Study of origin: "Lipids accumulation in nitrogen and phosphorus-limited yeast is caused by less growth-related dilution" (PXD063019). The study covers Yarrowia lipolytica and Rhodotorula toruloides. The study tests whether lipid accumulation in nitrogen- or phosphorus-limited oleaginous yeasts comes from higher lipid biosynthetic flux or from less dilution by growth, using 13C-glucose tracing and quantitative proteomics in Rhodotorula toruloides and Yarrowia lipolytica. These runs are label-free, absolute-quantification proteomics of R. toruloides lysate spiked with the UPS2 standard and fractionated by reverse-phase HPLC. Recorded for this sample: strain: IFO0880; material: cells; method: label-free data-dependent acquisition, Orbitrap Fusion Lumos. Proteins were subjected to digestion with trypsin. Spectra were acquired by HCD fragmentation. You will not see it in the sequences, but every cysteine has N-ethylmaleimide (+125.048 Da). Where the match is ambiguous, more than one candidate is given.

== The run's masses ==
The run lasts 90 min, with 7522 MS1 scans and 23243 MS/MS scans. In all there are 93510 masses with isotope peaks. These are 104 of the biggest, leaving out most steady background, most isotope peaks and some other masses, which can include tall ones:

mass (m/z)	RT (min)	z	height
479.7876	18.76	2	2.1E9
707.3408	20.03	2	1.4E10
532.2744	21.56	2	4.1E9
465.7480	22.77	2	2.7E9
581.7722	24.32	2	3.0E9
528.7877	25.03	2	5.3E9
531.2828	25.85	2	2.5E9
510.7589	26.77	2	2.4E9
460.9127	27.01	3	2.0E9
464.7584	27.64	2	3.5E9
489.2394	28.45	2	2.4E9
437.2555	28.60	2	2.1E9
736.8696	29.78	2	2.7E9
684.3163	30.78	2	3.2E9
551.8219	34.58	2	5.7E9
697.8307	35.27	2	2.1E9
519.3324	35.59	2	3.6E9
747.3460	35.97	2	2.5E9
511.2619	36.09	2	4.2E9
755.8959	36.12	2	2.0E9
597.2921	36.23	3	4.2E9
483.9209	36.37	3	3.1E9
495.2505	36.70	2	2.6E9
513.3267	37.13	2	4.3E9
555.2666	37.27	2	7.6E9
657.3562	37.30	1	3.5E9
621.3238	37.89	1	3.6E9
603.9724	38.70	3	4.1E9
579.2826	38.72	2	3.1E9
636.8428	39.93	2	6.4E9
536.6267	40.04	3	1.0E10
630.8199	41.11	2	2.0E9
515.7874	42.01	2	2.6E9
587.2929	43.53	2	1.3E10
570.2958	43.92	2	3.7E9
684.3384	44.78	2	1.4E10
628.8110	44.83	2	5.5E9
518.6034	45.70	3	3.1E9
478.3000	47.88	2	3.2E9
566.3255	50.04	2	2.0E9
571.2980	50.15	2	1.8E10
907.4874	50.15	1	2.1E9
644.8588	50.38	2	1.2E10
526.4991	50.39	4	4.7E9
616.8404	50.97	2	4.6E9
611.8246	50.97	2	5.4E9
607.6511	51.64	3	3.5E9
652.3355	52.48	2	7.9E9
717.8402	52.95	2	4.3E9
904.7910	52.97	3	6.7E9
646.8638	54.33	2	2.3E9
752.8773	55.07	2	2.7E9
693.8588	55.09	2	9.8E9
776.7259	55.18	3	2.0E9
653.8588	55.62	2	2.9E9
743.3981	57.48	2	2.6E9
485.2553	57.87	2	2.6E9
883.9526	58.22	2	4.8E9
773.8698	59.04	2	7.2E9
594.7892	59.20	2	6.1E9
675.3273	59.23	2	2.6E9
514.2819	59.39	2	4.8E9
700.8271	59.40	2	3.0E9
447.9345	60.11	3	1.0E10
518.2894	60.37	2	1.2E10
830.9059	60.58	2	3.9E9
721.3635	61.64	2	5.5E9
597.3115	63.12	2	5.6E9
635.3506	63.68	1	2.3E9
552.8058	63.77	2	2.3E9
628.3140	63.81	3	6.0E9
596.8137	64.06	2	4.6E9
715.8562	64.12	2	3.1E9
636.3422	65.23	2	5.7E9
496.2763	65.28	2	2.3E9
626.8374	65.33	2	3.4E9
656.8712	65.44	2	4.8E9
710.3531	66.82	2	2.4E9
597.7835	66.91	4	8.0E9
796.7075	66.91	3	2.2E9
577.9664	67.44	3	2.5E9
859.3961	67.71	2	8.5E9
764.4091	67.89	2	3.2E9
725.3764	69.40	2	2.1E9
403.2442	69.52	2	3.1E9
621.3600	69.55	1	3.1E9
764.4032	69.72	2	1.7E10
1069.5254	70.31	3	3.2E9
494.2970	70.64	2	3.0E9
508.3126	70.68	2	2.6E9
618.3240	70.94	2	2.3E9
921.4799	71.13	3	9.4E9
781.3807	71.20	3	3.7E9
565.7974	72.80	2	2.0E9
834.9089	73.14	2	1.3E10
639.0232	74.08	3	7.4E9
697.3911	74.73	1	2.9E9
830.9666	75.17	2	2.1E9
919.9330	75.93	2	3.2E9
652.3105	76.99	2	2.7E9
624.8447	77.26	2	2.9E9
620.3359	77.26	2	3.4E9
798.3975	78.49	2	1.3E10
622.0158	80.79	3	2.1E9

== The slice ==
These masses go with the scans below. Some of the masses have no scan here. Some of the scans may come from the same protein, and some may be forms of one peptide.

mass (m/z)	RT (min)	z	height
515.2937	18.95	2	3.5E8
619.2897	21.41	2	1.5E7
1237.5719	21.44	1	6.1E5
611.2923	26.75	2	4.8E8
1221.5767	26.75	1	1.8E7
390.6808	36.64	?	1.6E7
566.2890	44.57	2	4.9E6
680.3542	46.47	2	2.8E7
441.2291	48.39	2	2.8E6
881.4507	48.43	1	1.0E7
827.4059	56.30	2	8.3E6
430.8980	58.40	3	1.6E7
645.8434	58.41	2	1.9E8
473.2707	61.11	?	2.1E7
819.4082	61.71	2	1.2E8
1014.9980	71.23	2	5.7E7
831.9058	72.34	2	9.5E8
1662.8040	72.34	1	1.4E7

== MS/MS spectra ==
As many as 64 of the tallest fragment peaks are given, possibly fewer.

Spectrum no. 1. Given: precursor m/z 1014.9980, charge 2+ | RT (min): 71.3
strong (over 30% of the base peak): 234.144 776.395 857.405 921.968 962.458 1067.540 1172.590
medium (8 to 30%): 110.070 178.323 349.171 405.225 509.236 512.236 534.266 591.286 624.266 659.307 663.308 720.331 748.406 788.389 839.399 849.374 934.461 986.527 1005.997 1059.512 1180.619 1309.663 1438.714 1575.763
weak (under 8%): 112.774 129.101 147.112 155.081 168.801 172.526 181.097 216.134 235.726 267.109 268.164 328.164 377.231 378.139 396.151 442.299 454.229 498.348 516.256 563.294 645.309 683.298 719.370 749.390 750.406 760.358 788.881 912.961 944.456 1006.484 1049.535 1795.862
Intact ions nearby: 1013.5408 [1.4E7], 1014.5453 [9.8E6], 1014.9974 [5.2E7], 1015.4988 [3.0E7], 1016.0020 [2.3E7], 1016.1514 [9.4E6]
First choice: GEPGLHEEIPIPTFYDSK
Est. probability: 99%
Identified fragments: 110.070 imm H; 129.101 y1-H2O; 147.112 y1; 155.081 int PG; 216.134 y2-H2O; 234.144 y2; 267.109 int HE; 268.164 int PGL; 349.171 y3; 378.139 int HEE-H2O; 396.151 int HEE; 405.225 int PGLH; 454.229 b5; 509.236 int LHEE; 512.236 y4; 534.266 y9²⁺; 563.294 a6; 591.286 b6; 624.266 int PTFYD; 659.307 y5; 663.308 int PGLHEE; 720.331 b7; 760.358 y6; 788.389 y13²⁺; 839.399 y7-H2O; 849.374 b8; 857.405 y7; 912.961 y16-H2O²⁺; 921.968 y16²⁺; 934.461 a9; 944.456 b9-H2O; 962.458 b9; 1005.997 prec-H2O²⁺; 1006.484 prec-NH3²⁺; 1049.535 y9-H2O; 1059.512 b10; 1067.540 y9; 1172.590 b11; 1180.619 y10; 1309.663 y11; 1438.714 y12; 1575.763 y13; 1795.862 b16

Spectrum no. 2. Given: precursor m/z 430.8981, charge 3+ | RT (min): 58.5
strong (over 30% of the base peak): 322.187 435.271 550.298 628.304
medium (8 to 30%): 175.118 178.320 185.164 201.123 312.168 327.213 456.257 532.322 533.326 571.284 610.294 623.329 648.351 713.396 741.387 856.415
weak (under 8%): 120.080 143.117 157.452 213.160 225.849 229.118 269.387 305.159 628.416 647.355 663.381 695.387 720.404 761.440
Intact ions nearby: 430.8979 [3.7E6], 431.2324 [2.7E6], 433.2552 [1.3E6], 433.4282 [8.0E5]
First choice: RAVEN[Deamidated]GLDIFR
Est. probability: 99%
Identified fragments: 120.080 imm F; 175.118 y1; 201.123 int VE-CO; 229.118 int VE; 305.159 y2-NH3; 322.187 y2; 327.213 b3; 435.271 y3; 456.257 b4; 550.298 y4; 571.284 b5; 610.294 b6-H2O; 628.304 b6; 663.381 y5; 713.396 a7; 720.404 y6; 741.387 b7; 856.415 b8

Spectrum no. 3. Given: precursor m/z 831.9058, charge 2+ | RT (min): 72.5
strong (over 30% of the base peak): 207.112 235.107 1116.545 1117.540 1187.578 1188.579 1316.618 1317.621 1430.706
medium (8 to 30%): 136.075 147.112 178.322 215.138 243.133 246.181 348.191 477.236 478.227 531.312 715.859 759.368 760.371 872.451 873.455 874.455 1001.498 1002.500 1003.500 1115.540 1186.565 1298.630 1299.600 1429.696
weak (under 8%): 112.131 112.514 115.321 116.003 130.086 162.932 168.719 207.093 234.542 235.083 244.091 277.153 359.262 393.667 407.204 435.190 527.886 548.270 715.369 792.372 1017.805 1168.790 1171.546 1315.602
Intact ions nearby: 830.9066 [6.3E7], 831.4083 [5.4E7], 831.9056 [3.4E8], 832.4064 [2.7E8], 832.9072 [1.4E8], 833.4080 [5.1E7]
First choice: AYIEANELCGDIVK
Est. probability: 99%
Identified fragments: 130.086 y1-NH3; 136.075 imm Y; 147.112 y1; 207.112 a2; 235.107 b2; 246.181 y2; 348.191 b3; 359.262 y3; 477.236 b4; 531.312 y5; 548.270 b5; 759.368 y6; 872.451 y7; 1001.498 y8; 1002.500 y8 M+1; 1003.500 y8 M+2; 1115.540 y9; 1186.565 y10; 1315.602 y11

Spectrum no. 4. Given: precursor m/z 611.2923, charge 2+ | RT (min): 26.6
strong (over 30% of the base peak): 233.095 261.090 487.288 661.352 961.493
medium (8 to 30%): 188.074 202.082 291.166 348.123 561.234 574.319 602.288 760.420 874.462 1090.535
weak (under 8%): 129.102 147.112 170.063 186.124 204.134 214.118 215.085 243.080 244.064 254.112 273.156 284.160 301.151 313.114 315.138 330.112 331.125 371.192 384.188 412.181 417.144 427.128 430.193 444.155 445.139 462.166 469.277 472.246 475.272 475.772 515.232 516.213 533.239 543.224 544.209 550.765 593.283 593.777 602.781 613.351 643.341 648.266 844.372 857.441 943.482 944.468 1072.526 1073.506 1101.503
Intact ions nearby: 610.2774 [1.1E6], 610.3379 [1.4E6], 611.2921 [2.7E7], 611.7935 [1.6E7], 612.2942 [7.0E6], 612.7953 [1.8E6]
First choice: MESNVSSPVSGK
Est. probability: 99%
Identified fragments: 129.102 y1-H2O; 147.112 y1; 186.124 y2-H2O; 202.082 int SN; 204.134 y2; 214.118 int NV; 233.095 a2; 243.080 b2-H2O; 261.090 b2; 273.156 y3-H2O; 284.160 int SPV; 291.166 y3; 301.151 int SNV; 313.114 int ESN-H2O; 330.112 b3-H2O; 331.125 int ESN; 348.123 b3; 371.192 int VSSP; 430.193 int ESNV; 444.155 b4-H2O; 445.139 b4-NH3; 462.166 b4; 469.277 y5-H2O; 472.246 y10-H2O²⁺; 487.288 y5; 533.239 a5; 543.224 b5-H2O; 544.209 b5-NH3; 561.234 b5; 574.319 y6; 602.288 prec-H2O²⁺; 602.781 prec-NH3²⁺; 643.341 y7-H2O; 648.266 b6; 661.352 y7; 760.420 y8; 857.441 y9-NH3; 874.462 y9; 943.482 y10-H2O; 944.468 y10-NH3; 961.493 y10; 1072.526 y11-H2O; 1073.506 y11-NH3; 1090.535 y11

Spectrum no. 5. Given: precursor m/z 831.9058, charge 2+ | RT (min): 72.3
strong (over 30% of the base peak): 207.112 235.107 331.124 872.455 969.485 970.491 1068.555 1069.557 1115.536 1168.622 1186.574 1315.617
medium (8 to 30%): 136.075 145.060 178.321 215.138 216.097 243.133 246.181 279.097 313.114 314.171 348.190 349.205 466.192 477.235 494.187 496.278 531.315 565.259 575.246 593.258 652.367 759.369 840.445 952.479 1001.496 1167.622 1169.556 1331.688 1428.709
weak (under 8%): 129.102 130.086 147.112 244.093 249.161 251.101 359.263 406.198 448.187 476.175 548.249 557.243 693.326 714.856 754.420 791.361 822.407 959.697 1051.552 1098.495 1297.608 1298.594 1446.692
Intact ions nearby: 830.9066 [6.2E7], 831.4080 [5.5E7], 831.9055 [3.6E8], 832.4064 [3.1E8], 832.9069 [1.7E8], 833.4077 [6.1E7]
The same precursor as scan 3 and at about the same time. Shared peaks include that scan's y3, y5, y6, y7, y8, y9, y10 and y11.
First choice: AYIEANELCGDIVK
Est. probability: 99%
Identified fragments: 129.102 y1-H2O; 130.086 y1-NH3; 136.075 imm Y; 147.112 y1; 207.112 a2; 215.138 int IE-CO; 235.107 b2; 243.133 int IE; 244.093 int NE; 246.181 y2; 314.171 int IEA; 348.190 b3; 359.263 y3; 406.198 int YIE; 477.235 b4; 531.315 y5; 714.856 y12²⁺; 759.369 y6; 791.361 b7; 872.455 y7; 1001.496 y8; 1098.495 y9-NH3; 1115.536 y9; 1169.556 y10-NH3; 1186.574 y10; 1297.608 y11-H2O; 1298.594 y11-NH3; 1315.617 y11; 1428.709 y12
Another precursor seems to contribute: SGADYVVESTGVFTTK, 2+, precursor 830.91. Ions: 145.060 b2; 216.097 b3; 331.124 b4; 349.205 y3; 494.187 b5; 496.278 y4; 593.258 b6; 652.367 y6; 840.445 y8; 969.485 y9; 1068.555 y10; 1167.622 y11

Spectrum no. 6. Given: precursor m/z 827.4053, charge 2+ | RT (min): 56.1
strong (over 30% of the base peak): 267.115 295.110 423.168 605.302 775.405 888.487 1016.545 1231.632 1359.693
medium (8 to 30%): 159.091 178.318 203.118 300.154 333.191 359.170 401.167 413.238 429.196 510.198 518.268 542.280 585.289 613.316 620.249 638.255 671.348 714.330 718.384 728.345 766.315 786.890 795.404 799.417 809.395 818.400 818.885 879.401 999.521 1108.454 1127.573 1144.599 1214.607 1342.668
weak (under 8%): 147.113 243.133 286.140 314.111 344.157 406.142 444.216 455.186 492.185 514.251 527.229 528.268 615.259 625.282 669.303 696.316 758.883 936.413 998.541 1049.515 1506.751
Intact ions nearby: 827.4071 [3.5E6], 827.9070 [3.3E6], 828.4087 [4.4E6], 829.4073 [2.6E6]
First choice: M[Oxidation]FQSQQLGLSGQWK
Est. probability: 99%
Identified fragments: 147.113 y1; 159.091 imm W; 267.115 a2; 295.110 b2; 333.191 y2; 344.157 int QSQ; 359.170 b3-CH4SO; 406.142 b3-NH3; 423.168 b3; 444.216 y3-NH3; 492.185 b4-H2O; 510.198 b4; 518.268 y4; 605.302 y5; 620.249 b5-H2O; 638.255 b5; 671.348 y12-H2O²⁺; 718.384 y6; 766.315 b6; 775.405 y7; 795.404 prec-CH4SO²⁺; 818.400 prec-H2O²⁺; 818.885 prec-NH3²⁺; 879.401 b7; 888.487 y8; 936.413 b8; 998.541 y9-H2O; 999.521 y9-NH3; 1016.545 y9; 1049.515 b9; 1127.573 y10-NH3; 1144.599 y10; 1214.607 y11-NH3; 1231.632 y11; 1342.668 y12-NH3; 1359.693 y12; 1506.751 y13

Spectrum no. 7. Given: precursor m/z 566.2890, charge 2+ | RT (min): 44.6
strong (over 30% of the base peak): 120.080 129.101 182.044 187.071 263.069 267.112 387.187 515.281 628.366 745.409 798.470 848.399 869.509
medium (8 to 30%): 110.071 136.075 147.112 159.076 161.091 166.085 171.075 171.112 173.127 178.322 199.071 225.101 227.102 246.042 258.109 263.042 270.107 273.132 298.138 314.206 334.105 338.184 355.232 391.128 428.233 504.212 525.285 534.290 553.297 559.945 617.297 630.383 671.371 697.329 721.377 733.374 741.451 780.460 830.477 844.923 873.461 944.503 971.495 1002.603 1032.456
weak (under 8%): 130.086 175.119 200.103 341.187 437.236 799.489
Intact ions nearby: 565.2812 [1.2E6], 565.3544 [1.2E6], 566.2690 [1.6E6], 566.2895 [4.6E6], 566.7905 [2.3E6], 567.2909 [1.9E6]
First choice: DM[Oxidation]AGLLKPEAA
Est. probability: 99%
Identified fragments: 161.091 y2; 199.071 b2-CH4SO; 263.069 b2; 270.107 b3-CH4SO; 298.138 int PEA; 334.105 b3; 355.232 int AGLL; 387.187 y4; 391.128 b4; 504.212 b5; 515.281 y5; 534.290 prec-CH4SO²⁺; 553.297 b6-CH4SO; 617.297 b6; 628.366 y6; 741.451 y7; 780.460 y8-H2O; 798.470 y8; 869.509 y9; 971.495 b9

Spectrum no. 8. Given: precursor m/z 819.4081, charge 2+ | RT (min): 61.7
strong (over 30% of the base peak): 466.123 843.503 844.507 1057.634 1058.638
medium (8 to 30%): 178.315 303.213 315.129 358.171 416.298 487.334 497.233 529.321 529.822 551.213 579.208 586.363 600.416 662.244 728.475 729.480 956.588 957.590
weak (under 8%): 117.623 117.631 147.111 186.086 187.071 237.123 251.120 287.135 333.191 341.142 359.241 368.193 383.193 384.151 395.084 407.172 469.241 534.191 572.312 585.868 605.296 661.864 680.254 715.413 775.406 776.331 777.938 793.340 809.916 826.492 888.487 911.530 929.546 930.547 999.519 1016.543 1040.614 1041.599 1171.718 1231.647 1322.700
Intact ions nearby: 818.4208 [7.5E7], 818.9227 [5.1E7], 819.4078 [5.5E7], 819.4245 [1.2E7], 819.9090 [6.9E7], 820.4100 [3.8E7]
Compared with scan 6, this peptide measures about 15.99 Da lighter. Recurring here: that scan's y1, y2, y5, y7, y8, y9 and y11. Shifted by that mass: scan 6's b3 to 407.172.
First choice: MFQSQQLGLSGQWK
Est. probability: 80%
Identified fragments: 147.111 y1; 251.120 a2; 333.191 y2; 407.172 b3; 605.296 y5; 775.406 y7; 888.487 y8; 999.519 y9-NH3; 1016.543 y9; 1231.647 y11

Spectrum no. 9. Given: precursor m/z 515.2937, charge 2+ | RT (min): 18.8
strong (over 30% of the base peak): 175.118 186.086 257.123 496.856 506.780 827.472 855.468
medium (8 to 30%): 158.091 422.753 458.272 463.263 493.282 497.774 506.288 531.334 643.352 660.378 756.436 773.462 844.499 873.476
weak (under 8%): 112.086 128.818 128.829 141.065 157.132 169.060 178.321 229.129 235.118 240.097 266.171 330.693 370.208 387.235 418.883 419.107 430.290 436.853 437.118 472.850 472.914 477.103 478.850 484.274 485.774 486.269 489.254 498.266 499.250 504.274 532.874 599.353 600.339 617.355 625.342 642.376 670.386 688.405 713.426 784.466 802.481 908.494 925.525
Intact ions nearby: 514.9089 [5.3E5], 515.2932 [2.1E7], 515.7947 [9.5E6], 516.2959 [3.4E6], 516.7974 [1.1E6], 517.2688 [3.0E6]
First choice: NAAIETVRR
Est. probability: 99%
Identified fragments: 112.086 imm R-NH3; 158.091 a2; 169.060 b2-NH3; 175.118 y1; 186.086 b2; 229.129 a3; 240.097 b3-NH3; 257.123 b3; 266.171 y4²⁺; 330.693 y5²⁺; 370.208 b4; 387.235 y6²⁺; 422.753 y7²⁺; 430.290 y3; 458.272 y8²⁺; 486.269 int ETVR; 499.250 b5; 506.288 prec-H2O²⁺; 506.780 prec-NH3²⁺; 531.334 y4; 643.352 y5-NH3; 660.378 y5; 756.436 y6-NH3; 773.462 y6; 827.472 y7-NH3; 844.499 y7; 855.468 b8

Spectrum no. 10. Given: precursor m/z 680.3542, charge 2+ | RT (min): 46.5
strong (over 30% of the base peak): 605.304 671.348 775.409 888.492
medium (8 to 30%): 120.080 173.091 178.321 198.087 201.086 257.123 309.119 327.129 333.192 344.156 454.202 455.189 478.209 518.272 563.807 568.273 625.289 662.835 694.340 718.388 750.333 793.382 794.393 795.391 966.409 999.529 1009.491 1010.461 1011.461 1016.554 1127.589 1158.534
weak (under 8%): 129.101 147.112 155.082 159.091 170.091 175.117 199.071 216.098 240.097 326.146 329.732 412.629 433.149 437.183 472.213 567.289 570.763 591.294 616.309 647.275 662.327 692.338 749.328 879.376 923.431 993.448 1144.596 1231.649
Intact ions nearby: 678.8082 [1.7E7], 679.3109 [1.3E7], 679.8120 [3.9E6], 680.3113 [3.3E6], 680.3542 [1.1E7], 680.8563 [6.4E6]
Compared with scan 6, this peptide measures about 294.10 Da lighter. Recurring here: scan 6's y2, y4, y5, y6, y7, y8, y9 and y11. Shifted by that mass: scan 6's b4 to 216.098 (b2 here), b5 to 344.156 (b3 here), b6 to 472.213 (b4 here).
First choice: QSQQLGLSGQWK
Est. probability: 99%
Identified fragments: 129.101 y1-H2O; 147.112 y1; 159.091 imm W; 198.087 b2-H2O; 199.071 b2-NH3; 216.098 b2; 257.123 int QQ; 326.146 b3-H2O; 327.129 b3-NH3; 333.192 y2; 344.156 b3; 454.202 b4-H2O; 455.189 b4-NH3; 472.213 b4; 518.272 y4; 563.807 y10-H2O²⁺; 567.289 b5-H2O; 568.273 b5-NH3; 605.304 y5; 625.289 b6-NH3; 671.348 prec-H2O²⁺; 718.388 y6; 775.409 y7; 888.492 y8; 999.529 y9-NH3; 1016.554 y9; 1127.589 y10-NH3; 1231.649 y11

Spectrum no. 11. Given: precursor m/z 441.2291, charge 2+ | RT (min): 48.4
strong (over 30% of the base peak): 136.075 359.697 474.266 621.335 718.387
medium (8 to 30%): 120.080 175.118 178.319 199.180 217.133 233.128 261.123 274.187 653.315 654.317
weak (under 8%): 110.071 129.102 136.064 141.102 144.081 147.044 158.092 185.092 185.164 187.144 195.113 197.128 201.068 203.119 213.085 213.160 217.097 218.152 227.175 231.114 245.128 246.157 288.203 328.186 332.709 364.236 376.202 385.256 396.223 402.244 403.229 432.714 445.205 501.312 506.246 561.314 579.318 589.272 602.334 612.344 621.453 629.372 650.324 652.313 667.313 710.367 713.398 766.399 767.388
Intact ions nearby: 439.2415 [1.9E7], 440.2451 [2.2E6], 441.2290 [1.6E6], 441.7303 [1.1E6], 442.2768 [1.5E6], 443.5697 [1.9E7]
First choice: YPFAEVR
Est. probability: 99%
Identified fragments: 120.080 imm F; 136.075 imm Y; 158.092 y1-NH3; 175.118 y1; 217.133 int PF-CO; 233.128 a2; 245.128 int PF; 261.123 b2; 274.187 y2; 359.697 y6²⁺; 403.229 y3; 432.714 prec-NH3²⁺; 445.205 int PFAE; 474.266 y4; 621.335 y5; 718.387 y6

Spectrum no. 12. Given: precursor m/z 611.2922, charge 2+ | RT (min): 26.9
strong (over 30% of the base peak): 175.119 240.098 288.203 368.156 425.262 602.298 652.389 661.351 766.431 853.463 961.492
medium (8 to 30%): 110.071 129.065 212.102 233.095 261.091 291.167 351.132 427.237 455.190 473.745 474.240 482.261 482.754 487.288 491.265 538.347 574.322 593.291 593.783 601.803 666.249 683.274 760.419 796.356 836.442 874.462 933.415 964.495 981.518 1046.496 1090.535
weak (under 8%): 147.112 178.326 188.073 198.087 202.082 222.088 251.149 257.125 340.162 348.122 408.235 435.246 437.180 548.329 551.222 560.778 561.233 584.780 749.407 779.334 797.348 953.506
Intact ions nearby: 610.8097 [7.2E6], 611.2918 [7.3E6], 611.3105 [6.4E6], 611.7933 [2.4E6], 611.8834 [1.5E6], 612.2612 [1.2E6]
Same precursor as scan 4 and at about the same time. Shared peaks include scan 4's y3, y5, y6, y7, y8, y9, y10 and y11.
First choice: MESNVSSPVSGK
Est. probability: 99%
Identified fragments: 147.112 y1; 233.095 a2; 261.091 b2; 291.167 y3; 348.122 b3; 487.288 y5; 561.233 b5; 574.322 y6; 661.351 y7; 760.419 y8; 874.462 y9; 961.492 y10; 1090.535 y11

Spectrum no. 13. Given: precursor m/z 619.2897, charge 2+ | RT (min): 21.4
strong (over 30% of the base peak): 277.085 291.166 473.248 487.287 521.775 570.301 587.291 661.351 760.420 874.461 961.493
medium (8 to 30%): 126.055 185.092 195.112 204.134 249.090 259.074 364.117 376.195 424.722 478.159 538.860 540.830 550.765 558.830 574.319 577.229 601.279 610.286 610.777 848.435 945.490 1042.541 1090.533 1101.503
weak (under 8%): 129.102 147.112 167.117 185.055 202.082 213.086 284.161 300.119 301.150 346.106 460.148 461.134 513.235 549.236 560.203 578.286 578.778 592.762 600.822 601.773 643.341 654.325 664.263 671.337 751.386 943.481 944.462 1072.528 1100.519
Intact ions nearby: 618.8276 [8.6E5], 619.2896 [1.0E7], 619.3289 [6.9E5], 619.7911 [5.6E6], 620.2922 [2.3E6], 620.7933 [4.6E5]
Compared with scan 4, this peptide measures about 15.99 Da heavier. Recurring here: scan 4's y3, y5, y6, y7, y8, y9, y10 and y11. Shifted by that mass: scan 4's b2 to 277.085, b3 to 364.117, b4 to 478.159, b5 to 577.229, b6 to 664.263.
First choice: M[Oxidation]ESNVSSPVSGK
Est. probability: 99%
Identified fragments: 129.102 y1-H2O; 147.112 y1; 185.092 int SP; 202.082 int SN; 204.134 y2; 213.086 b2-CH4SO; 249.090 a2; 259.074 b2-H2O; 277.085 b2; 284.161 int SPV; 291.166 y3; 300.119 b3-CH4SO; 301.150 int SNV; 346.106 b3-H2O; 364.117 b3; 460.148 b4-H2O; 461.134 b4-NH3; 478.159 b4; 487.287 y5; 549.236 a5; 560.203 b5-NH3; 574.319 y6; 577.229 b5; 587.291 prec-CH4SO²⁺; 610.286 prec-H2O²⁺; 610.777 prec-NH3²⁺; 643.341 y7-H2O; 661.351 y7; 664.263 b6; 760.420 y8; 874.461 y9; 943.481 y10-H2O; 944.462 y10-NH3; 961.493 y10; 1072.528 y11-H2O; 1090.533 y11

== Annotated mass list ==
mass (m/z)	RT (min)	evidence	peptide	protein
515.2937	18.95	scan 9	NAAIETVRR	Pyruvate carboxylase (A0A0K3CJJ9)
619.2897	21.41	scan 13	M[Oxidation]ESNVSSPVSGK	Pyruvate carboxylase (A0A0K3CJJ9)
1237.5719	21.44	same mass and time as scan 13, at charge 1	M[Oxidation]ESNVSSPVSGK	Pyruvate carboxylase (A0A0K3CJJ9)
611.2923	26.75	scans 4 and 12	MESNVSSPVSGK	Pyruvate carboxylase (A0A0K3CJJ9)
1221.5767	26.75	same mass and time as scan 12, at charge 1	MESNVSSPVSGK	Pyruvate carboxylase (A0A0K3CJJ9)
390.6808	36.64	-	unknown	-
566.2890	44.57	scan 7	DM[Oxidation]AGLLKPEAA	Pyruvate carboxylase (A0A0K3CJJ9)
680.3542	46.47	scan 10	QSQQLGLSGQWK	Pyruvate carboxylase (A0A0K3CJJ9)
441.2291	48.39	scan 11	YPFAEVR	Pyruvate carboxylase (A0A0K3CJJ9)
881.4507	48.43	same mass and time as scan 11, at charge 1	YPFAEVR	Pyruvate carboxylase (A0A0K3CJJ9)
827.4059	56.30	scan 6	M[Oxidation]FQSQQLGLSGQWK	Pyruvate carboxylase (A0A0K3CJJ9)
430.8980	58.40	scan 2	RAVEN[Deamidated]GLDIFR	Pyruvate carboxylase (A0A0K3CJJ9)
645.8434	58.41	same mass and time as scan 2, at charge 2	RAVEN[Deamidated]GLDIFR	Pyruvate carboxylase (A0A0K3CJJ9)
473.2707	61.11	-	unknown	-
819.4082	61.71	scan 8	MFQSQQLGLSGQWK (uncertain)	Pyruvate carboxylase (A0A0K3CJJ9), if the peptide is right
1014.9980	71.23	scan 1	GEPGLHEEIPIPTFYDSK	Pyruvate carboxylase (A0A0K3CJJ9)
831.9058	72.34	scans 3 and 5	AYIEANELCGDIVK	Pyruvate carboxylase (A0A0K3CJJ9)
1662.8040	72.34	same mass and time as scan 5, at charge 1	AYIEANELCGDIVK	Pyruvate carboxylase (A0A0K3CJJ9)

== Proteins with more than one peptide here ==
- Scans 1, 2, 3, 4, 5, 6, 7, 9, 10, 11, 12 and 13: 9 peptides of Pyruvate carboxylase (FGENESH: predicted gene_9.320, A0A0K3CJJ9). These scans cover residues 519-536, 676-686, 754-764, 885-898, 903-916, 995-1001, 1104-1112 and 1155-1166 of its 1190 residues. Scan 8 may belong here too.